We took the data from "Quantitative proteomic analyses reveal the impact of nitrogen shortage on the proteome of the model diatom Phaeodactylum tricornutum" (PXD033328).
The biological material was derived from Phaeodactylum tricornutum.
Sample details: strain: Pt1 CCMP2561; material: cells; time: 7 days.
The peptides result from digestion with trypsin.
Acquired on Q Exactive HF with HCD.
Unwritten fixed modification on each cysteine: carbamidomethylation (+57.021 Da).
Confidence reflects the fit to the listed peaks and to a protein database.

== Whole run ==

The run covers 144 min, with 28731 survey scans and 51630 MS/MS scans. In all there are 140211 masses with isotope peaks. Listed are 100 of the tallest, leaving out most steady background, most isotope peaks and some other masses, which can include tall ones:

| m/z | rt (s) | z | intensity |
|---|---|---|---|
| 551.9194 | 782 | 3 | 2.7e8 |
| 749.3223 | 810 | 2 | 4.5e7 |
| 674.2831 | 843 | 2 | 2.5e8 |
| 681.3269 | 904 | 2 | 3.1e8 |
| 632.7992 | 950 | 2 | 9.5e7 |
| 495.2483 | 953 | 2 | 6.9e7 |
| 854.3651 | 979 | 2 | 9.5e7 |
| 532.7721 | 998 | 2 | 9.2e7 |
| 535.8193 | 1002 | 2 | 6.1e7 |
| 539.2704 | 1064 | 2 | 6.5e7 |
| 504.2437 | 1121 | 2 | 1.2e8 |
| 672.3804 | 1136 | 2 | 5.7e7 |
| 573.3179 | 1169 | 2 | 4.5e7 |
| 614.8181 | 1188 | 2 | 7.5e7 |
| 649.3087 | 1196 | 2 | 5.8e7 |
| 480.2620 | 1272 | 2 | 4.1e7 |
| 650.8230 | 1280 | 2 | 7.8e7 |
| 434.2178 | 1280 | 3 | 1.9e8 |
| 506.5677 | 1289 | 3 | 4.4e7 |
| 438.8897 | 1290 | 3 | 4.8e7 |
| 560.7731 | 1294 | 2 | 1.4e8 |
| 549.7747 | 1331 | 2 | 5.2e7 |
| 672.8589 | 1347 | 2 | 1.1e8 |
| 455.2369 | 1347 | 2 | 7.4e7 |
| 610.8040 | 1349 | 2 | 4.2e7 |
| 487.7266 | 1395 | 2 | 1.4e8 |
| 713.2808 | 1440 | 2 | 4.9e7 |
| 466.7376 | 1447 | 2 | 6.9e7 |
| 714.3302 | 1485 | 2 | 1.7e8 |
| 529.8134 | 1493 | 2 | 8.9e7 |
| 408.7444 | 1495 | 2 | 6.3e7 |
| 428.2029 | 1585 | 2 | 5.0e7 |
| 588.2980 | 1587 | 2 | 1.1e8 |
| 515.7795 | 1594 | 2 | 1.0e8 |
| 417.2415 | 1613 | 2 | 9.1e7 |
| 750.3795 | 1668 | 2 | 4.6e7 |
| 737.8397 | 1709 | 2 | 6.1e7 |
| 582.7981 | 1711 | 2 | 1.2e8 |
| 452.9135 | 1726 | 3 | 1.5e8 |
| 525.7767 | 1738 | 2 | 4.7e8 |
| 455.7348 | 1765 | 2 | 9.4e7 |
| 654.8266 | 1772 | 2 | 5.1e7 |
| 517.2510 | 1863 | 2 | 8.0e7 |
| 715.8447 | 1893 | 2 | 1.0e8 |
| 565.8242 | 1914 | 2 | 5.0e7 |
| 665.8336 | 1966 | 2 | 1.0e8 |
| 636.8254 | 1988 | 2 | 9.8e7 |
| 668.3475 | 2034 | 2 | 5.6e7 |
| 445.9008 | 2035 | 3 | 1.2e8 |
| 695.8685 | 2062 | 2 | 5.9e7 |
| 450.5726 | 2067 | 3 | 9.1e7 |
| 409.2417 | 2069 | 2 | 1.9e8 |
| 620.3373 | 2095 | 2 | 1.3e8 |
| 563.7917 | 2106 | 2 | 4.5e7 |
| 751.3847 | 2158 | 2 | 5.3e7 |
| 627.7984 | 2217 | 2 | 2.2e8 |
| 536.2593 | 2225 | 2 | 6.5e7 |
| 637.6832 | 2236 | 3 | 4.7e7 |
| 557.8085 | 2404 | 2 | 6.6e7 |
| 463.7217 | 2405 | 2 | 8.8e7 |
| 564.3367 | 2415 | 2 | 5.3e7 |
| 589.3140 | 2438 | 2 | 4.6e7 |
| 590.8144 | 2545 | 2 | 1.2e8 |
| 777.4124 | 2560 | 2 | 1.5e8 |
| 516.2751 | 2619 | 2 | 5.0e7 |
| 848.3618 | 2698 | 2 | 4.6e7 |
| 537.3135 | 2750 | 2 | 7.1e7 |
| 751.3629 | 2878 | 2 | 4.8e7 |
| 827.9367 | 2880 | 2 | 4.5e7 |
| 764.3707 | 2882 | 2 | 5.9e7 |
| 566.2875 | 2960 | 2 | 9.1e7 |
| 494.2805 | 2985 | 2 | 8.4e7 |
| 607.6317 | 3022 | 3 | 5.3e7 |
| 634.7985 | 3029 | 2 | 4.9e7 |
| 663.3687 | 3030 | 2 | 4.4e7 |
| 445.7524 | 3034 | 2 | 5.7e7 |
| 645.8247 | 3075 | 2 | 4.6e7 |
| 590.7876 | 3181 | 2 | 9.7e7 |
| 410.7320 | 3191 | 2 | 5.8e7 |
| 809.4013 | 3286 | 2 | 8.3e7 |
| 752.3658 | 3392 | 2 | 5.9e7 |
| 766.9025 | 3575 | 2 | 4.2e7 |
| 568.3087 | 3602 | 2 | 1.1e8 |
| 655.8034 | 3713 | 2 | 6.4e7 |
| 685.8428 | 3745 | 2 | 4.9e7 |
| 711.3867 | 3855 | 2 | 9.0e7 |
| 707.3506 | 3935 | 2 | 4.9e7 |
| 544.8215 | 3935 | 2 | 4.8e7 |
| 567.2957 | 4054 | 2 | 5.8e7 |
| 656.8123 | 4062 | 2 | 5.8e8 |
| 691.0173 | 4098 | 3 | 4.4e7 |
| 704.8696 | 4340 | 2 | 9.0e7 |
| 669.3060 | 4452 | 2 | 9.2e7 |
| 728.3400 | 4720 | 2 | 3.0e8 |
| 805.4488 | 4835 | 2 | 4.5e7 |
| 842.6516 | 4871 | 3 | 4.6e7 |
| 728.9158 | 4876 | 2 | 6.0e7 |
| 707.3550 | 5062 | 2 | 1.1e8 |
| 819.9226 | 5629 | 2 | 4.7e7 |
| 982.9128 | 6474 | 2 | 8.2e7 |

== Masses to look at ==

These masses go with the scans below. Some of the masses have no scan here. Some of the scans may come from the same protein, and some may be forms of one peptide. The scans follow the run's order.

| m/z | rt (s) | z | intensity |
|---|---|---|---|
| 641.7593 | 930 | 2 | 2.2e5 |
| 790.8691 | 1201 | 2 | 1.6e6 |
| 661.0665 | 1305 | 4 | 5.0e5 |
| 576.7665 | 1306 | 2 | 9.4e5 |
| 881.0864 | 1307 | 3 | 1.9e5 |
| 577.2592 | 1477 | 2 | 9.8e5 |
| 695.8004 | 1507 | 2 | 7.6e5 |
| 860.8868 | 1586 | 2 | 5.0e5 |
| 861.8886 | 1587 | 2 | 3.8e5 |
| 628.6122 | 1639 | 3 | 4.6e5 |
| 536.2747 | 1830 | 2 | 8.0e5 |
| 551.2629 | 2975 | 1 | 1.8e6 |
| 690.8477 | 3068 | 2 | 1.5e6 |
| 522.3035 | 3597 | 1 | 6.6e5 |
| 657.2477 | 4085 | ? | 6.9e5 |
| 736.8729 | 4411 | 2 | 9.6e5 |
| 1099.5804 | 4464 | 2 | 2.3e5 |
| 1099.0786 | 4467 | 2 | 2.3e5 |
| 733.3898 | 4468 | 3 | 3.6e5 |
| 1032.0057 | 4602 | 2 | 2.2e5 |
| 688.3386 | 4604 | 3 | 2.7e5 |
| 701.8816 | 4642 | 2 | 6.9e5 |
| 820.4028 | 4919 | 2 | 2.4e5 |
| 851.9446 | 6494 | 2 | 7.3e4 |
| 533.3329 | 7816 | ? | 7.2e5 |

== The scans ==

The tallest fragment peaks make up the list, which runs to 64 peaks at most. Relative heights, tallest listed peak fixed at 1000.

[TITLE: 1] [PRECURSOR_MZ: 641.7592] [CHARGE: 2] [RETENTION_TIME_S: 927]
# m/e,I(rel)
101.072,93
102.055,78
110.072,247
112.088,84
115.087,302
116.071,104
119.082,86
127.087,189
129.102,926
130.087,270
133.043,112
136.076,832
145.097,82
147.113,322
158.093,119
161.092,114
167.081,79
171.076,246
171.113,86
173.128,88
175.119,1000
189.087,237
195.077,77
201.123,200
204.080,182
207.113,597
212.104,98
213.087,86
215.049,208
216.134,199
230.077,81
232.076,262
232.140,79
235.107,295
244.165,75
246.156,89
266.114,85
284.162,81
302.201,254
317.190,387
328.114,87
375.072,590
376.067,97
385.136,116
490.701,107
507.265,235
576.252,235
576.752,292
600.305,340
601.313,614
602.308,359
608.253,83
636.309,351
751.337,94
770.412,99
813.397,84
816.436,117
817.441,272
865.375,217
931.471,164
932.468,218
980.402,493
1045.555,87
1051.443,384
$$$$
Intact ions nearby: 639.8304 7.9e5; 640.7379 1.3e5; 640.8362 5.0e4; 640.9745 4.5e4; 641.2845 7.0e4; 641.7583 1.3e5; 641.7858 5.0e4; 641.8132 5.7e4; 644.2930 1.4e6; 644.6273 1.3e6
Interpretation: ACADNDEANFR [firm, 99%]
Source protein: formate--tetrahydrofolate ligase (FTHFS, B7G9X0)
Annotated peaks:
| m/z | ion |
|---|---|
| 175.12 | y(1) +R |
| 507.27 | y(4) +ANF |
| 636.31 | y(5) +E |
| 751.34 | y(6) +D |
| 865.38 | y(7) +N |
| 980.40 | y(8) +D |
| 490.70 | y(8)^2 |
| 1051.44 | y(9) +A |
| 232.08 | b(2) +AC |
| 158.09 | y(1)-NH3 |
| 204.08 | a(2) |
| 102.06 | E immonium |
| 112.09 | R-NH3 immonium |
| 133.04 | C(cam) immonium |

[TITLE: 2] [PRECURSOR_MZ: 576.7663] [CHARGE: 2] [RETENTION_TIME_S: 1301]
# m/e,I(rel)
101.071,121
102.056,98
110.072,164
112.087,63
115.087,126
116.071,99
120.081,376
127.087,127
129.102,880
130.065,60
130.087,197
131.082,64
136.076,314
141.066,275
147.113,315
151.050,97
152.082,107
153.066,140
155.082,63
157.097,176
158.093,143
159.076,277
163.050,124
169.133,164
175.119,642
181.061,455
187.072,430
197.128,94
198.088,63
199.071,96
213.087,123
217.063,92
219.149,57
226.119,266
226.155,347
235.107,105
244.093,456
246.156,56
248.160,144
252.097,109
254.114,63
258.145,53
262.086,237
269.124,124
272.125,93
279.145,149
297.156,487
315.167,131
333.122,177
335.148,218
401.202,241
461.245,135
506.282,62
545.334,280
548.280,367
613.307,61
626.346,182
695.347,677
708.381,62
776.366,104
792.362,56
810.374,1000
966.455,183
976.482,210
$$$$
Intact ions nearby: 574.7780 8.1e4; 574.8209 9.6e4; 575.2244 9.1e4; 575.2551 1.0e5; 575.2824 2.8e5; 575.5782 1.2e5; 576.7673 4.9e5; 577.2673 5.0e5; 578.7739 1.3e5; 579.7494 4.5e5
Interpretation: ADGVDFSNTAR [firm, 99%]
Source protein: formate--tetrahydrofolate ligase (FTHFS, B7G9X0)
Annotated peaks:
| m/z | ion |
|---|---|
| 175.12 | y(1) +R |
| 246.16 | y(2) +A |
| 461.25 | y(4) +NT |
| 548.28 | y(5) +S |
| 695.35 | y(6) +F |
| 810.37 | y(7) +D |
| 966.46 | y(9) +GV |
| 187.07 | b(2) +AD |
| 244.09 | b(3) +G |
| 158.09 | y(1)-NH3 |
| 792.36 | y(7)-H2O |
| 159.08 | a(2) |
| 272.13 | internal DGV |
| 112.09 | R-NH3 immonium |
| 120.08 | F immonium |

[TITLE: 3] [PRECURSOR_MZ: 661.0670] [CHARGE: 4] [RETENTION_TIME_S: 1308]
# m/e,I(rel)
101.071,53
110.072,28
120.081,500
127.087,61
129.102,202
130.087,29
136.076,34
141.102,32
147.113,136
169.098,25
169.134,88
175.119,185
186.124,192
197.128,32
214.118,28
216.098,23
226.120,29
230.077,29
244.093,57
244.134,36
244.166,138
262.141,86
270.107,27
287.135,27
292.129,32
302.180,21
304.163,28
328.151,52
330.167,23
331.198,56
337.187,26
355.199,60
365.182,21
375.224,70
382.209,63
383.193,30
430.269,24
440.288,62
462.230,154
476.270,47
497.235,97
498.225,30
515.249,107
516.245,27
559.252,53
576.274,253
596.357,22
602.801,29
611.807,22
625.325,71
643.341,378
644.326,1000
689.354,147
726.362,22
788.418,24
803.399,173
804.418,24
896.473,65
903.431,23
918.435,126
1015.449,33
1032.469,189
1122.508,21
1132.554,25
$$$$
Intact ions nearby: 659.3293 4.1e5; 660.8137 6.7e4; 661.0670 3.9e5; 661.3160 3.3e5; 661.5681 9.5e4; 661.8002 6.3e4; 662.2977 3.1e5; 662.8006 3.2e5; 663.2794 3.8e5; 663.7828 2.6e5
Interpretation: NVDQQQHSTIDVDKEDAATDVSPK picked at isotope +1 [good, 90%]
Source protein: Uncharacterized protein (PHATRDRAFT_12028, B7FY04)
Annotated peaks:
| m/z | ion |
|---|---|
| 147.11 | y(1) +K |
| 244.17 | y(2) +P |
| 331.20 | y(3) +S |
| 430.27 | y(4) +V |
| 788.42 | y(8) |
| 903.43 | y(9) +D |
| 1032.47 | y(10) +E |
| 497.24 | y(14)^3 |
| 214.12 | b(2) +NV |
| 576.27 | b(10)^2 |
| 129.10 | y(1)-H2O |
| 130.09 | y(1)-NH3 |
| 1015.45 | y(10)-NH3 |
| 186.12 | a(2) |
| 330.17 | internal TID |
| 101.07 | Q immonium |
| 110.07 | H immonium |

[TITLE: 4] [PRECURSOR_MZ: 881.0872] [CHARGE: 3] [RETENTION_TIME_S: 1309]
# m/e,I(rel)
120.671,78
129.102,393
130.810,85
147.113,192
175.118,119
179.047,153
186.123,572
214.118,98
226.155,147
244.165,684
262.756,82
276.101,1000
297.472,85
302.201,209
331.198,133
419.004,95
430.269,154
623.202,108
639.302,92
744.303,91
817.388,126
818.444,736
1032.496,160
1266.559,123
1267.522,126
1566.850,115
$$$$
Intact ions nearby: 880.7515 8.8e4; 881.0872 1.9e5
Interpretation: NVDQQQHSTIDVDKEDAATDVSPK picked at isotope +1 [good, 90%]
Source protein: Uncharacterized protein (PHATRDRAFT_12028, B7FY04)
Annotated peaks:
| m/z | ion |
|---|---|
| 147.11 | y(1) +K |
| 244.17 | y(2) +P |
| 331.20 | y(3) +S |
| 430.27 | y(4) +V |
| 214.12 | b(2) +NV |
| 129.10 | y(1)-H2O |
| 226.16 | y(2)-H2O |
| 186.12 | a(2) |

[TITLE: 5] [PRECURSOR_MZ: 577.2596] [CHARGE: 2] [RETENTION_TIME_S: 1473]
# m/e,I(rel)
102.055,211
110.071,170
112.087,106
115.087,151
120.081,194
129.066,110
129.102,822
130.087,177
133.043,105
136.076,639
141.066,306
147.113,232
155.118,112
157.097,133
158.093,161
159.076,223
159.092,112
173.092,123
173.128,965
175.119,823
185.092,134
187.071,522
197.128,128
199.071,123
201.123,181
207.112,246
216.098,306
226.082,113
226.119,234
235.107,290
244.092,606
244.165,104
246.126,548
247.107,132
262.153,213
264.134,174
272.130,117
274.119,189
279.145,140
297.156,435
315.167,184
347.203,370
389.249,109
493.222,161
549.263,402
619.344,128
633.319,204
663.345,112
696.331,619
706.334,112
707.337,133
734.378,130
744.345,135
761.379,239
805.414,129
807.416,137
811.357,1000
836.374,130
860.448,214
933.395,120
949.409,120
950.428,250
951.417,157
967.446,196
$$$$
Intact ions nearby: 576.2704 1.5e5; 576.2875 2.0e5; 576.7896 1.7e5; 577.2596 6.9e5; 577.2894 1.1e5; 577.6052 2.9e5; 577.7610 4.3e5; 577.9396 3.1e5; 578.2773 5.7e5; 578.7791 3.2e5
Compared with scan 2, this peptide measures about 0.99 Da heavier. Shared peaks include that scan's b(2), b(3) and y(1). Shifted by that mass: scan 2's y(5) to 549.26, y(6) to 696.33, y(7) to 811.36, y(9) to 967.45.
Interpretation: ADGVDFSN(deam)TAR [firm, 98%]
Source protein: formate--tetrahydrofolate ligase (FTHFS, B7G9X0)
Annotated peaks:
| m/z | ion |
|---|---|
| 175.12 | y(1) +R |
| 347.20 | y(3) +TA |
| 549.26 | y(5) +SN(deam) |
| 696.33 | y(6) +F |
| 811.36 | y(7) +D |
| 967.45 | y(9) +GV |
| 187.07 | b(2) +AD |
| 244.09 | b(3) +G |
| 158.09 | y(1)-NH3 |
| 950.43 | y(9)-NH3 |
| 226.08 | b(3)-H2O |
| 159.08 | a(2) |
| 216.10 | a(3) |
| 112.09 | R-NH3 immonium |
| 120.08 | F immonium |

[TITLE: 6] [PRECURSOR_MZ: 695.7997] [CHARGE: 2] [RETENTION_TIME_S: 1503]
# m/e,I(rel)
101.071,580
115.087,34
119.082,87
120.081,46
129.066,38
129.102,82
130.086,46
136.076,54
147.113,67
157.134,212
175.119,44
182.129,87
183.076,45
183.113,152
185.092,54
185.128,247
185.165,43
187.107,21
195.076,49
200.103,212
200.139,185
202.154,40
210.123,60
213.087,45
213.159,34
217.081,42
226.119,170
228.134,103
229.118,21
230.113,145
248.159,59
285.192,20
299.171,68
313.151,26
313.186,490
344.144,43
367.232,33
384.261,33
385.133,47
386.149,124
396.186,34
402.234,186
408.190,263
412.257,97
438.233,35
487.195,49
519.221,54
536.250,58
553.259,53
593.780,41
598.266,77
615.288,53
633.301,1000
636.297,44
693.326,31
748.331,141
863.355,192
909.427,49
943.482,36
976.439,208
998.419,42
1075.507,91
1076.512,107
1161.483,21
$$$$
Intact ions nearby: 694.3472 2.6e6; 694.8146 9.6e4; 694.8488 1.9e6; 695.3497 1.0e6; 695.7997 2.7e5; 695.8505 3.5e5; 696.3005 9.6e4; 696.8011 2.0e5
Interpretation: TQYSFSCDPSAK [good, 90%]
Source protein: formate--tetrahydrofolate ligase (FTHFS, B7G9X0)
Annotated peaks:
| m/z | ion |
|---|---|
| 147.11 | y(1) +K |
| 402.23 | y(4) +PSA |
| 998.42 | y(9) |
| 1161.48 | y(10) +Y |
| 230.11 | b(2) +TQ |
| 129.10 | y(1)-H2O |
| 130.09 | y(1)-NH3 |
| 200.14 | y(2)-H2O |
| 213.09 | b(2)-NH3 |
| 101.07 | Q immonium |
| 120.08 | F immonium |
| 136.08 | Y immonium |
Likely interfering peptide: LAQVIDDPQCTK (2+, m/z 694.35): b(2) 185.13, y(2) 248.16, b(3) 313.19, y(3) 408.19, b(4) 412.26, y(4) 536.25, y(5) 633.30, y(6) 748.33, y(7) 863.36, y(8) 976.44, y(9) 1075.51

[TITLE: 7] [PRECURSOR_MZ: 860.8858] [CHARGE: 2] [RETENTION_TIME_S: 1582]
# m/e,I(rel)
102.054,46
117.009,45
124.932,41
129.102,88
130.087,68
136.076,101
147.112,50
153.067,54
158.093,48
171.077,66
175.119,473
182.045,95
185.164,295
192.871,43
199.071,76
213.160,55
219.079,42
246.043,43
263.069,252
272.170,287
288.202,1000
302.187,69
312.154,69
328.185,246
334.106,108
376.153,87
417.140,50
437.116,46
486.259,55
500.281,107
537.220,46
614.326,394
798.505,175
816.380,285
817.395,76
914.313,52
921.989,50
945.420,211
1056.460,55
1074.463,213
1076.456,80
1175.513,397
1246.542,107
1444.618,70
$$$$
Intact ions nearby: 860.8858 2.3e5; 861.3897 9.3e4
Interpretation: VLDM(ox)ATEESDNPDLR [firm, 99%]
Source protein: Beta-adaptin appendage C-terminal subdomain domain-containing protein (PtAP1/2beta, B7S4C6)
Annotated peaks:
| m/z | ion |
|---|---|
| 175.12 | y(1) +R |
| 288.20 | y(2) +L |
| 500.28 | y(4) +PD |
| 614.33 | y(5) +N |
| 816.38 | y(7) +SD |
| 945.42 | y(8) +E |
| 1074.46 | y(9) +E |
| 1175.51 | y(10) +T |
| 1246.54 | y(11) +A |
| 213.16 | b(2) +VL |
| 328.19 | b(3) +D |
| 158.09 | y(1)-NH3 |
| 1056.46 | y(9)-H2O |
| 1444.62 | y(13)-CH4SO |
| 185.16 | a(2) |
| 219.08 | internal M(ox)A |
| 263.07 | internal DM(ox) |
| 334.11 | internal DM(ox)A |
| 376.15 | internal LDM(ox) |
| 102.05 | E immonium |

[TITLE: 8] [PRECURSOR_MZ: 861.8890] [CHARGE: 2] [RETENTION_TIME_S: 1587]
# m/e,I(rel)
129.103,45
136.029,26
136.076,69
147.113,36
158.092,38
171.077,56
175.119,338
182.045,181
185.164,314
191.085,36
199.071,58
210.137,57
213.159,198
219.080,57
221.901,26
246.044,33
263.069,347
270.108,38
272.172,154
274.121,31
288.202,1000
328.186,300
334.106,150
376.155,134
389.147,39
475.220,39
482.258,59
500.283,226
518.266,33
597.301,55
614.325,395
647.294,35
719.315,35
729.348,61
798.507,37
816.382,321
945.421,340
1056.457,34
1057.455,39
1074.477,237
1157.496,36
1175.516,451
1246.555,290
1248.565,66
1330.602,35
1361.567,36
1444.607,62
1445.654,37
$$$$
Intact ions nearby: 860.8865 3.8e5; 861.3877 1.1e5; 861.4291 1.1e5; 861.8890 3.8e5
Interpretation: VLDM(ox)ATEESDNPDLR picked at isotope +2 [firm, 99%]
Source protein: Beta-adaptin appendage C-terminal subdomain domain-containing protein (PtAP1/2beta, B7S4C6)
Annotated peaks:
| m/z | ion |
|---|---|
| 175.12 | y(1) +R |
| 288.20 | y(2) +L |
| 500.28 | y(4) +PD |
| 614.33 | y(5) +N |
| 729.35 | y(6) +D |
| 816.38 | y(7) +S |
| 945.42 | y(8) +E |
| 1074.48 | y(9) +E |
| 1175.52 | y(10) +T |
| 1246.56 | y(11) +A |
| 213.16 | b(2) +VL |
| 328.19 | b(3) +D |
| 475.22 | b(4) +M(ox) |
| 158.09 | y(1)-NH3 |
| 597.30 | y(5)-NH3 |
| 1056.46 | y(9)-H2O |
| 1057.46 | y(9)-NH3 |
| 1157.50 | y(10)-H2O |
| 1444.61 | y(13)-CH4SO |
| 482.26 | b(5)-CH4SO |
| 185.16 | a(2) |
| 191.09 | internal M(ox)A-CO |
| 219.08 | internal M(ox)A |
| 263.07 | internal DM(ox) |
| 334.11 | internal DM(ox)A |
| 376.16 | internal LDM(ox) |

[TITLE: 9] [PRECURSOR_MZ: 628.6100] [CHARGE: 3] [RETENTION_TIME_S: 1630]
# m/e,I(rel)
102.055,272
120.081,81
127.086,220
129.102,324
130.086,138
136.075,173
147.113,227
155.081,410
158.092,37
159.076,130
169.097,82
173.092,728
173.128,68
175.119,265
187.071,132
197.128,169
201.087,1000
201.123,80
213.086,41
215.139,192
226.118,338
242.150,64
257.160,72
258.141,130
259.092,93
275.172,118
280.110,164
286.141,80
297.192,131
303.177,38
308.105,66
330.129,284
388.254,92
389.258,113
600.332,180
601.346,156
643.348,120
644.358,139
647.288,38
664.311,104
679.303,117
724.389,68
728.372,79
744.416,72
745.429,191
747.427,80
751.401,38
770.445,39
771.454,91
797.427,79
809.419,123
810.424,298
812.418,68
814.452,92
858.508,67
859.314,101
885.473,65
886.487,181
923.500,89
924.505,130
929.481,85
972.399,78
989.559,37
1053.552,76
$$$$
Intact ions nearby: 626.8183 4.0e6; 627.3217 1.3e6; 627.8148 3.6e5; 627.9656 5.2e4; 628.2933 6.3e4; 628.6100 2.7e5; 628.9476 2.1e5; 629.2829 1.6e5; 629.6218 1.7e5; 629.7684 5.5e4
Interpretation: CFLKDPDDTQDM(ox)VQR [good, 90%]
Source protein: Beta-adaptin appendage C-terminal subdomain domain-containing protein (PtAP1/2beta, B7S4C6)
Annotated peaks:
| m/z | ion |
|---|---|
| 175.12 | y(1) +R |
| 303.18 | y(2) +Q |
| 308.11 | b(2) +CF |
| 664.31 | b(5) +LKD |
| 158.09 | y(1)-NH3 |
| 728.37 | y(6)-CH4SO |
| 647.29 | b(5)-NH3 |
| 280.11 | a(2) |
| 120.08 | F immonium |

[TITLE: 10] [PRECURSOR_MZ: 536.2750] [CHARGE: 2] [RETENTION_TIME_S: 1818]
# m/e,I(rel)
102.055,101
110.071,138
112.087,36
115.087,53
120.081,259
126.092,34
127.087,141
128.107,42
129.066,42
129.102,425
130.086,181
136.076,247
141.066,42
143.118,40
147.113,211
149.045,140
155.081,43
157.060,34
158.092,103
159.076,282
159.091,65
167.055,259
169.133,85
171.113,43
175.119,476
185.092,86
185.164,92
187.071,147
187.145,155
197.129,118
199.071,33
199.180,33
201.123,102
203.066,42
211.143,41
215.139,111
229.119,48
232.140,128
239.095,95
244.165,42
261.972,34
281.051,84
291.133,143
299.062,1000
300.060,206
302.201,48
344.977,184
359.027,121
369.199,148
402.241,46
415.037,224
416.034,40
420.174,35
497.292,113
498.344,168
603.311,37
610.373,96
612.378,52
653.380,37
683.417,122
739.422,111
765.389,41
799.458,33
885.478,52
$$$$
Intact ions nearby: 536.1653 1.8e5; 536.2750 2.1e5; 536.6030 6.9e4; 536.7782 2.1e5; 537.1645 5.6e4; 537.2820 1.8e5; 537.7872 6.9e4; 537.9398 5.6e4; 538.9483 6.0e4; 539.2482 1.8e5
Interpretation: DASDANPLIR [firm, 99%]
Source protein: Beta-adaptin appendage C-terminal subdomain domain-containing protein (PtAP1/2beta, B7S4C6)
Annotated peaks:
| m/z | ion |
|---|---|
| 175.12 | y(1) +R |
| 612.38 | y(5) |
| 683.42 | y(6) +A |
| 885.48 | y(8) +SD |
| 187.07 | b(2) +DA |
| 158.09 | y(1)-NH3 |
| 159.08 | a(2) |
| 112.09 | R-NH3 immonium |

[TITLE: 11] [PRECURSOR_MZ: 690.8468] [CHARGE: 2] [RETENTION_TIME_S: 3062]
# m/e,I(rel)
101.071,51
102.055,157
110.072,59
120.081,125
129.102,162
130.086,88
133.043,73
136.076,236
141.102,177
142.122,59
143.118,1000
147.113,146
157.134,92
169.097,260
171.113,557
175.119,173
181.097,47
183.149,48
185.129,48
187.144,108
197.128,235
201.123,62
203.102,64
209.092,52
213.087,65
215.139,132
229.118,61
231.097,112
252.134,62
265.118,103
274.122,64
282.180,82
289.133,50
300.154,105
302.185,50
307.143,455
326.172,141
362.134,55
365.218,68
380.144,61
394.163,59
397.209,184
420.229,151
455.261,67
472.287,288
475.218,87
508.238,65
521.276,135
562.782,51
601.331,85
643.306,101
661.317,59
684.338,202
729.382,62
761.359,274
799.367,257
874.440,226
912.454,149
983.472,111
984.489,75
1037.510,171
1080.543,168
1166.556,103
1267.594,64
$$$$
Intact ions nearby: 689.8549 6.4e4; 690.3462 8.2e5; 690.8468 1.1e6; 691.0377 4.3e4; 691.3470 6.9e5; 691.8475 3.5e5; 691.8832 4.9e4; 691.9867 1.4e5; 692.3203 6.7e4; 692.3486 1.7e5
Interpretation: ITEYLCEPLSR [firm, 99%]
Source protein: Beta-adaptin appendage C-terminal subdomain domain-containing protein (PtAP1/2beta, B7S4C6)
Annotated peaks:
| m/z | ion |
|---|---|
| 175.12 | y(1) +R |
| 472.29 | y(4) +PLS |
| 601.33 | y(5) +E |
| 761.36 | y(6) +C |
| 874.44 | y(7) +L |
| 1037.51 | y(8) +Y |
| 1166.56 | y(9) +E |
| 1267.59 | y(10) +T |
| 215.14 | b(2) +IT |
| 455.26 | y(4)-NH3 |
| 197.13 | b(2)-H2O |
| 326.17 | b(3)-H2O |
| 187.14 | a(2) |
| 394.16 | internal TEY |
| 102.06 | E immonium |
| 133.04 | C(cam) immonium |
| 136.08 | Y immonium |

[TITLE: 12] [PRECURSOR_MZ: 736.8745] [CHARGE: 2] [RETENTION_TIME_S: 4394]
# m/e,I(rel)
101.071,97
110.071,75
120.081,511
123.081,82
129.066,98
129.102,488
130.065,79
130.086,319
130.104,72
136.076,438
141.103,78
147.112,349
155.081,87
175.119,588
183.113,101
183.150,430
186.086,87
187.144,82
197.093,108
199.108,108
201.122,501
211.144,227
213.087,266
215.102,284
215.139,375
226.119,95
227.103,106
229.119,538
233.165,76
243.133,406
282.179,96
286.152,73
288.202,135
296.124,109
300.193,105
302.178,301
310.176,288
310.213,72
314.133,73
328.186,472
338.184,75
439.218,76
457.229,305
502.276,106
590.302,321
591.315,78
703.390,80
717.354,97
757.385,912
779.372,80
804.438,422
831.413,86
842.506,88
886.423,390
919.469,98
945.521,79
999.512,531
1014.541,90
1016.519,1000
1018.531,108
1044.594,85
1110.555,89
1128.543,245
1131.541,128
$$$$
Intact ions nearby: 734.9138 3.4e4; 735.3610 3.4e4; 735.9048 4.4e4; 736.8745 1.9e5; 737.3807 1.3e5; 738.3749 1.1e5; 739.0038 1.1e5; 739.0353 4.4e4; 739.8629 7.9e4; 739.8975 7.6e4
Interpretation: LDIDPDTITWQR [firm, 99%]
Source protein: formate--tetrahydrofolate ligase (FTHFS, B7G9X0)
Annotated peaks:
| m/z | ion |
|---|---|
| 175.12 | y(1) +R |
| 590.30 | y(4) +TWQ |
| 703.39 | y(5) +I |
| 804.44 | y(6) +T |
| 919.47 | y(7) +D |
| 1016.52 | y(8) +P |
| 1131.54 | y(9) +D |
| 229.12 | b(2) +LD |
| 457.23 | b(4) +ID |
| 286.15 | y(2)-NH3 |
| 439.22 | b(4)-H2O |
| 201.12 | a(2) |
| 296.12 | internal PDT-H2O |
| 314.13 | internal PDT |
| 101.07 | Q immonium |

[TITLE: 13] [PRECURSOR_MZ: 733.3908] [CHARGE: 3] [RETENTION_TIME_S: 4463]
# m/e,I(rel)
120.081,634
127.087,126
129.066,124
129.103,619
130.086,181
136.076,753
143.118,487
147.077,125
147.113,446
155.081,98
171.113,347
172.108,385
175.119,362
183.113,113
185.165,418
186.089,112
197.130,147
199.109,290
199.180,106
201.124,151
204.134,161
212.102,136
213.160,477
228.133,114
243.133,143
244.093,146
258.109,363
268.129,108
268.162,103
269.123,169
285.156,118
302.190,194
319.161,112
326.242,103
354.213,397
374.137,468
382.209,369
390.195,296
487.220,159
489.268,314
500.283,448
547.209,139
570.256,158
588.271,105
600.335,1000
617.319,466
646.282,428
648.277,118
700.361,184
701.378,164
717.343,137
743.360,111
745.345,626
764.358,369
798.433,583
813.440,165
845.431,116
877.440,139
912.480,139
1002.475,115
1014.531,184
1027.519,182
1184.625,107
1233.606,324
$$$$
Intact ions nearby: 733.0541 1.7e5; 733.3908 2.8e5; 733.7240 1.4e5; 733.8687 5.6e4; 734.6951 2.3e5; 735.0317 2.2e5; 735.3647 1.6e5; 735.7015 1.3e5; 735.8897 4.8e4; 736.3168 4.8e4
Interpretation: AVPN(deam)GNYVVVTGINPTPLGEGK picked at isotope +1 [tentative, 60%] / AVPNGN(deam)YVVVTGINPTPLGEGK picked at isotope +1 [speculative, 25%]
Source protein: formate--tetrahydrofolate ligase (FTHFS, B7G9X0)
Annotated peaks (first sequence):
| m/z | ion |
|---|---|
| 147.11 | y(1) +K |
| 204.13 | y(2) +G |
| 390.20 | y(4) +GE |
| 600.34 | y(6) +PL |
| 701.38 | y(7) +T |
| 798.43 | y(8) +P |
| 912.48 | y(9) +N |
| 171.11 | b(2) +AV |
| 268.16 | b(3) +P |
| 1014.53 | b(10) |
| 129.10 | y(1)-H2O |
| 130.09 | y(1)-NH3 |
| 813.44 | y(16)-H2O^2 |
| 143.12 | a(2) |
| 244.09 | internal GEG |
| 285.16 | internal GIN |
| 382.21 | internal GINP |
| 646.28 | internal PN(deam)GNYV |
| 136.08 | Y immonium |

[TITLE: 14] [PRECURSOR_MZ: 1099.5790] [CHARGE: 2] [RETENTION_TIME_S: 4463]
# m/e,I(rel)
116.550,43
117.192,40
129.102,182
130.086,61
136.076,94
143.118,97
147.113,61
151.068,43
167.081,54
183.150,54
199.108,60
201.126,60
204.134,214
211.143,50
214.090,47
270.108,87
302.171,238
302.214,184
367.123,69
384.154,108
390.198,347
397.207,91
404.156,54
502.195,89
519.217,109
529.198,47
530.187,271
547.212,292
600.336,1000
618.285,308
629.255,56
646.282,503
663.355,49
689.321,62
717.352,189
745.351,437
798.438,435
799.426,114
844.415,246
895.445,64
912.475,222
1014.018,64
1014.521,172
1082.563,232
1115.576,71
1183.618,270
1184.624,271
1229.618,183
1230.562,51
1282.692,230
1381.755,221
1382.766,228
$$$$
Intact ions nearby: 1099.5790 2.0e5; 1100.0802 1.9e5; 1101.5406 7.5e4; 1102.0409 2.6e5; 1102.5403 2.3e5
Interpretation: AVPN(deam)GNYVVVTGINPTPLGEGK picked at isotope +1 [tentative, 60%] / AVPNGN(deam)YVVVTGINPTPLGEGK picked at isotope +1 [speculative, 30%]
Source protein: formate--tetrahydrofolate ligase (FTHFS, B7G9X0)
Annotated peaks (first sequence):
| m/z | ion |
|---|---|
| 147.11 | y(1) +K |
| 204.13 | y(2) +G |
| 390.20 | y(4) +GE |
| 600.34 | y(6) +PL |
| 798.44 | y(8) +PT |
| 912.48 | y(9) +N |
| 1082.56 | y(11) +GI |
| 1183.62 | y(12) +T |
| 1282.69 | y(13) +V |
| 1381.76 | y(14) +V |
| 1014.02 | y(20)^2 |
| 1014.52 | b(10) |
| 1115.58 | b(11) +T |
| 129.10 | y(1)-H2O |
| 130.09 | y(1)-NH3 |
| 895.45 | y(9)-NH3 |
| 143.12 | a(2) |
| 183.15 | internal PL-CO |
| 199.11 | internal PT |
| 211.14 | internal PL |
| 270.11 | internal PN(deam)G |
| 397.21 | internal PLGE |
| 547.21 | internal PN(deam)GNY |
| 646.28 | internal PN(deam)GNYV |
| 136.08 | Y immonium |
| 1184.62 | y(12)+i |
| 1382.77 | y(14)+i |

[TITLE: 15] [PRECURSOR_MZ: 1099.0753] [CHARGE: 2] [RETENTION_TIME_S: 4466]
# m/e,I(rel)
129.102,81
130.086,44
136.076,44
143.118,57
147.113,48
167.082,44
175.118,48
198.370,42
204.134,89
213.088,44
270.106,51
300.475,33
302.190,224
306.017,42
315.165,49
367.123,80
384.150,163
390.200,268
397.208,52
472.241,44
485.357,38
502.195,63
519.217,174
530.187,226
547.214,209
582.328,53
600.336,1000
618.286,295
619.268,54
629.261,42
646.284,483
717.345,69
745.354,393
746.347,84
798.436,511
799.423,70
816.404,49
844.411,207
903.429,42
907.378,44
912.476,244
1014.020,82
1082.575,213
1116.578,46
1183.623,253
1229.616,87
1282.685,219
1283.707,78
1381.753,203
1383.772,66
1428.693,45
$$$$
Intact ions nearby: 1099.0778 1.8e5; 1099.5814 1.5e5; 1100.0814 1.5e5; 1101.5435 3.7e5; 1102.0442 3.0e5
Interpretation: AVPN(deam)GNYVVVTGINPTPLGEGK [tentative, 60%] / AVPNGN(deam)YVVVTGINPTPLGEGK [speculative, 30%]
Source protein: formate--tetrahydrofolate ligase (FTHFS, B7G9X0)
Annotated peaks (first sequence):
| m/z | ion |
|---|---|
| 147.11 | y(1) +K |
| 204.13 | y(2) +G |
| 390.20 | y(4) +GE |
| 600.34 | y(6) +PL |
| 798.44 | y(8) +PT |
| 912.48 | y(9) +N |
| 1082.58 | y(11) +GI |
| 1183.62 | y(12) +T |
| 1282.69 | y(13) +V |
| 1381.75 | y(14) +V |
| 1014.02 | y(20)^2 |
| 816.40 | b(8) |
| 129.10 | y(1)-H2O |
| 130.09 | y(1)-NH3 |
| 315.17 | y(3)-H2O |
| 582.33 | y(6)-H2O |
| 143.12 | a(2) |
| 213.09 | internal PN(deam) |
| 270.11 | internal PN(deam)G |
| 384.15 | internal PN(deam)GN |
| 397.21 | internal PLGE |
| 547.21 | internal PN(deam)GNY |
| 646.28 | internal PN(deam)GNYV |
| 136.08 | Y immonium |

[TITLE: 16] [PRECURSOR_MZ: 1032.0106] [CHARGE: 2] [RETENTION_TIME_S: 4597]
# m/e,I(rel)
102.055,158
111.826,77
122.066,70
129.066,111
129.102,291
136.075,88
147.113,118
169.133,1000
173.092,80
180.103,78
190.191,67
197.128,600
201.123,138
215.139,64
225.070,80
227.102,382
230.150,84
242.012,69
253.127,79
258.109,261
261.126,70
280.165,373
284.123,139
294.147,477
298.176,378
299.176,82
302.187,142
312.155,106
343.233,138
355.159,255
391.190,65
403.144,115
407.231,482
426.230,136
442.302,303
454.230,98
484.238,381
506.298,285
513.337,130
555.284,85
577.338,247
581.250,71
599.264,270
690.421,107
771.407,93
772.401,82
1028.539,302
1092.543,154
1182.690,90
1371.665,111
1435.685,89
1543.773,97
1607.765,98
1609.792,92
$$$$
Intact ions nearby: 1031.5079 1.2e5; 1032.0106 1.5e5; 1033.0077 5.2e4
Interpretation: AGEPVTADDLGCGGALAVLM(ox)K picked at isotope +2 [firm, 99%]
Source protein: formate--tetrahydrofolate ligase (FTHFS, B7G9X0)
Annotated peaks:
| m/z | ion |
|---|---|
| 147.11 | y(1) +K |
| 294.15 | y(2) +M(ox) |
| 407.23 | y(3) +L |
| 506.30 | y(4) +V |
| 577.34 | y(5) +A |
| 690.42 | y(6) +L |
| 1092.54 | y(11) |
| 1435.69 | y(14) +DDL |
| 1607.77 | y(16) +TA |
| 129.07 | b(2) +AG |
| 258.11 | b(3) +E |
| 355.16 | b(4) +P |
| 454.23 | b(5) +V |
| 555.28 | b(6) +T |
| 129.10 | y(1)-H2O |
| 230.15 | y(2)-CH4SO |
| 343.23 | y(3)-CH4SO |
| 442.30 | y(4)-CH4SO |
| 513.34 | y(5)-CH4SO |
| 1543.77 | y(16)-CH4SO |
| 280.17 | internal PVT-H2O |
| 284.12 | internal GEP |
| 298.18 | internal PVT |
| 403.14 | internal TADD |
| 484.24 | internal PVTAD |
| 599.26 | internal PVTADD |
| 102.06 | E immonium |

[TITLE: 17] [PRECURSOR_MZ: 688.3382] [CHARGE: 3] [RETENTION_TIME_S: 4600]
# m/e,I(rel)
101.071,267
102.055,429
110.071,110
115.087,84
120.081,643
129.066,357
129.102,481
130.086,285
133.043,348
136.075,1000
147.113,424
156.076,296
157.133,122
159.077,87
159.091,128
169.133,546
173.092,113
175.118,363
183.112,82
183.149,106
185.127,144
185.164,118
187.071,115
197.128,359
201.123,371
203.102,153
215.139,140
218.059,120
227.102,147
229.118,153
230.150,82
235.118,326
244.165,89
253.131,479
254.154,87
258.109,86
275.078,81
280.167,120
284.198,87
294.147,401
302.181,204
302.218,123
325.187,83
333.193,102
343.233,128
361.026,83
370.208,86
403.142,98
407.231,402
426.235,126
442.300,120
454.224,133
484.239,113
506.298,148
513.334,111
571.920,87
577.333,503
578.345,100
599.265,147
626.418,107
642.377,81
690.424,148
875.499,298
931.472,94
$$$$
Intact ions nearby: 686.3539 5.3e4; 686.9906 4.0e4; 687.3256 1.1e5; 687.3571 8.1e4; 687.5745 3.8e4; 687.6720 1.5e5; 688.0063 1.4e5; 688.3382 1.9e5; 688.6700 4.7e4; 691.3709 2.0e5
Interpretation: AGEPVTADDLGCGGALAVLM(ox)K picked at isotope +2 [firm, 99%]
Source protein: formate--tetrahydrofolate ligase (FTHFS, B7G9X0)
Annotated peaks:
| m/z | ion |
|---|---|
| 147.11 | y(1) +K |
| 294.15 | y(2) +M(ox) |
| 407.23 | y(3) +L |
| 506.30 | y(4) +V |
| 577.33 | y(5) +A |
| 690.42 | y(6) +L |
| 875.50 | y(9) +GGA |
| 129.07 | b(2) +AG |
| 258.11 | b(3) +E |
| 454.22 | b(5) +PV |
| 129.10 | y(1)-H2O |
| 130.09 | y(1)-NH3 |
| 230.15 | y(2)-CH4SO |
| 343.23 | y(3)-CH4SO |
| 442.30 | y(4)-CH4SO |
| 513.33 | y(5)-CH4SO |
| 626.42 | y(6)-CH4SO |
| 101.07 | a(2) |
| 426.24 | a(5) |
| 275.08 | internal GCG |
| 284.20 | internal LAV |
| 403.14 | internal TADD |
| 484.24 | internal PVTAD |
| 599.27 | internal PVTADD |
| 102.06 | E immonium |
| 133.04 | C(cam) immonium |

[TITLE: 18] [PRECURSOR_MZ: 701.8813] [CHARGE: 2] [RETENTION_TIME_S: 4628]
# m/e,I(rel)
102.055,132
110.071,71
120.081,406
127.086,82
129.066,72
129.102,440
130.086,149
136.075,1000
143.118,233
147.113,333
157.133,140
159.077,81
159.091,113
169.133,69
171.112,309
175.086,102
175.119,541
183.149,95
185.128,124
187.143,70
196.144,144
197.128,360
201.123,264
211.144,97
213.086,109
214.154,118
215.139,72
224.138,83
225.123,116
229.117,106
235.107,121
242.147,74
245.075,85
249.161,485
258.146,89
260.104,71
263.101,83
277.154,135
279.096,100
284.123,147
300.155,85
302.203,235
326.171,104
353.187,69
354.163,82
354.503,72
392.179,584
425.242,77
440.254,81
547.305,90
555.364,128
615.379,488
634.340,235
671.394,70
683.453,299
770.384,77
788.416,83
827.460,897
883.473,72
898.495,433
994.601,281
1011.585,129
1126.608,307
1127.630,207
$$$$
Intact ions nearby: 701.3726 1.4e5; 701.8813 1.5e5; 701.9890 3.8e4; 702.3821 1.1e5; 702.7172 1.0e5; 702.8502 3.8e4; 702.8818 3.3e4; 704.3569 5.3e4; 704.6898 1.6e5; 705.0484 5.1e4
Interpretation: LYDIAPDLVVER [firm, 99%]
Source protein: Beta-adaptin appendage C-terminal subdomain domain-containing protein (PtAP1/2beta, B7S4C6)
Annotated peaks:
| m/z | ion |
|---|---|
| 175.12 | y(1) +R |
| 615.38 | y(5) |
| 827.46 | y(7) +PD |
| 898.50 | y(8) +A |
| 1011.59 | y(9) +I |
| 1126.61 | y(10) +D |
| 277.15 | b(2) +LY |
| 392.18 | b(3) +D |
| 249.16 | a(2) |
| 157.13 | internal IA-CO |
| 185.13 | internal IA |
| 201.12 | internal DI-CO |
| 213.09 | internal PD |
| 229.12 | internal DI |
| 279.10 | internal YD |
| 284.12 | internal APD |
| 300.16 | internal DIA |
| 326.17 | internal PDL |
| 425.24 | internal PDLV |
| 102.06 | E immonium |
| 136.08 | Y immonium |

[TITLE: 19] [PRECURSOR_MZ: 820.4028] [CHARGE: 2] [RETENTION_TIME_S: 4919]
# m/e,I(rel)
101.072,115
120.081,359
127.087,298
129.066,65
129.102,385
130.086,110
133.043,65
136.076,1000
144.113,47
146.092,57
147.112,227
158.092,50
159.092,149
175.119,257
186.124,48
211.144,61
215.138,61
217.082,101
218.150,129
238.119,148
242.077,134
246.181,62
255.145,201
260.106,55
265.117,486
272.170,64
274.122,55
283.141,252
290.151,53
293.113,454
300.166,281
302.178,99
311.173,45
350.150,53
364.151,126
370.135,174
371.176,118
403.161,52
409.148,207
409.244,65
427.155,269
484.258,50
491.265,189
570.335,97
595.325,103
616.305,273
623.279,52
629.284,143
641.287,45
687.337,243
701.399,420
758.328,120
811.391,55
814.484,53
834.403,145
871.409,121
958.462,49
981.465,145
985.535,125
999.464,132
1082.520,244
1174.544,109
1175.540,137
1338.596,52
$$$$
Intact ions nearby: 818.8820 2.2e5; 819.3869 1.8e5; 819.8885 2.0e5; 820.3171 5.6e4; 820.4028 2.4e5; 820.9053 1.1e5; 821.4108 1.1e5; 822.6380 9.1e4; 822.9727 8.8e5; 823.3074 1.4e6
Interpretation: YEASGFGNLPICIAK [good, 90%]
Source protein: formate--tetrahydrofolate ligase (FTHFS, B7G9X0)
Annotated peaks:
| m/z | ion |
|---|---|
| 147.11 | y(1) +K |
| 218.15 | y(2) +A |
| 491.27 | y(4) +CI |
| 701.40 | y(6) +PI |
| 814.48 | y(7) +L |
| 595.33 | y(11)^2 |
| 293.11 | b(2) +YE |
| 364.15 | b(3) +A |
| 129.10 | y(1)-H2O |
| 130.09 | y(1)-NH3 |
| 265.12 | a(2) |
| 371.18 | internal PIC |
| 484.26 | internal LPIC |
| 120.08 | F immonium |
| 133.04 | C(cam) immonium |
| 136.08 | Y immonium |

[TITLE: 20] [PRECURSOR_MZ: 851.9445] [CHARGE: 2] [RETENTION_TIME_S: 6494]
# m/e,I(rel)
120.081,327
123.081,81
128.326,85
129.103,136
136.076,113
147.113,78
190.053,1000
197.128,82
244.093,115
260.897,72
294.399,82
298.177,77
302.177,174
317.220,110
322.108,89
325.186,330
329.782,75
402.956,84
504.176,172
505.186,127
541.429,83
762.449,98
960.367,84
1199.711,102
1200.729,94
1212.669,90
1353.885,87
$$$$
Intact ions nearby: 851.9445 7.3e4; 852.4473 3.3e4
Interpretation: (ac)-M(ox)DQAPVQIGQFILGK [good, 90%]
Source protein: non-specific serine/threonine protein kinase (MARK3, B7FQE9)
Annotated peaks:
| m/z | ion |
|---|---|
| 147.11 | y(1) +K |
| 317.22 | y(3) +LG |
| 762.45 | y(7) |
| 1199.71 | y(11) |
| 190.05 | b(1) +(ac)-M(ox) |
| 504.18 | b(4) +DQA |
| 129.10 | y(1)-H2O |
| 197.13 | internal PV |
| 244.09 | internal DQ |
| 325.19 | internal PVQ |
| 120.08 | F immonium |

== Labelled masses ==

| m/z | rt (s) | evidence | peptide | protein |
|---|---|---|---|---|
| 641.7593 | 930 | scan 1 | ACADNDEANFR | FTHFS |
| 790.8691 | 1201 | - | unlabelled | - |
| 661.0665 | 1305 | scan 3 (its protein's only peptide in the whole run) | NVDQQQHSTIDVDKEDAATDVSPK picked at isotope +1 | Uncharacterized protein (B7FY04) (rests on one peptide) |
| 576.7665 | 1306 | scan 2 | ADGVDFSNTAR | FTHFS |
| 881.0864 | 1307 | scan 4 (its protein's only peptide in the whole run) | NVDQQQHSTIDVDKEDAATDVSPK picked at isotope +1 | Uncharacterized protein (B7FY04) (rests on one peptide) |
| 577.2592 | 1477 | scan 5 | ADGVDFSN(deam)TAR | FTHFS |
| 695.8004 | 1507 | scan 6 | TQYSFSCDPSAK | FTHFS |
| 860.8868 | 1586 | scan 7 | VLDM(ox)ATEESDNPDLR | PtAP1/2beta |
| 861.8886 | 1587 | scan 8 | VLDM(ox)ATEESDNPDLR picked at isotope +2 | PtAP1/2beta |
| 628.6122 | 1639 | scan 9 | CFLKDPDDTQDM(ox)VQR | PtAP1/2beta |
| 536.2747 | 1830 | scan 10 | DASDANPLIR | PtAP1/2beta |
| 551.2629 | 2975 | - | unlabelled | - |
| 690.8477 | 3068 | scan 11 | ITEYLCEPLSR | PtAP1/2beta |
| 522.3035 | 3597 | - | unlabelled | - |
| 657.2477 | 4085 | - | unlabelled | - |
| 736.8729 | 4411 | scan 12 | LDIDPDTITWQR | FTHFS |
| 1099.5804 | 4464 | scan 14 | AVPN(deam)GNYVVVTGINPTPLGEGK picked at isotope +1 (uncertain) | FTHFS |
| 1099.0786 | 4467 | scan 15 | AVPN(deam)GNYVVVTGINPTPLGEGK (uncertain) | FTHFS |
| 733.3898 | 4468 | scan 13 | AVPN(deam)GNYVVVTGINPTPLGEGK picked at isotope +1 (uncertain) | FTHFS |
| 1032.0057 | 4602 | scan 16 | AGEPVTADDLGCGGALAVLM(ox)K picked at isotope +2 | FTHFS |
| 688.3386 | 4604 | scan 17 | AGEPVTADDLGCGGALAVLM(ox)K picked at isotope +2 | FTHFS |
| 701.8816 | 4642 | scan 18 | LYDIAPDLVVER | PtAP1/2beta |
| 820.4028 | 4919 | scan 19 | YEASGFGNLPICIAK | FTHFS |
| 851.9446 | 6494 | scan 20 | (ac)-M(ox)DQAPVQIGQFILGK | MARK3 |
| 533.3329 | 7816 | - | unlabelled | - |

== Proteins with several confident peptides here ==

- Scans 1, 2, 5, 6, 12, 13, 14, 15, 16, 17 and 19: 7 peptides of formate--tetrahydrofolate ligase (FTHFS, B7G9X0). These scans cover residues 81-102, 235-246, 326-346, 535-545, 568-578 and 584-610 of its 666 residues.
- Scans 7, 8, 9, 10, 11 and 18: 5 peptides of Beta-adaptin appendage C-terminal subdomain domain-containing protein (PtAP1/2beta, B7S4C6). These scans cover residues 99-108, 123-133, 153-164 and 496-525 of its 890 residues.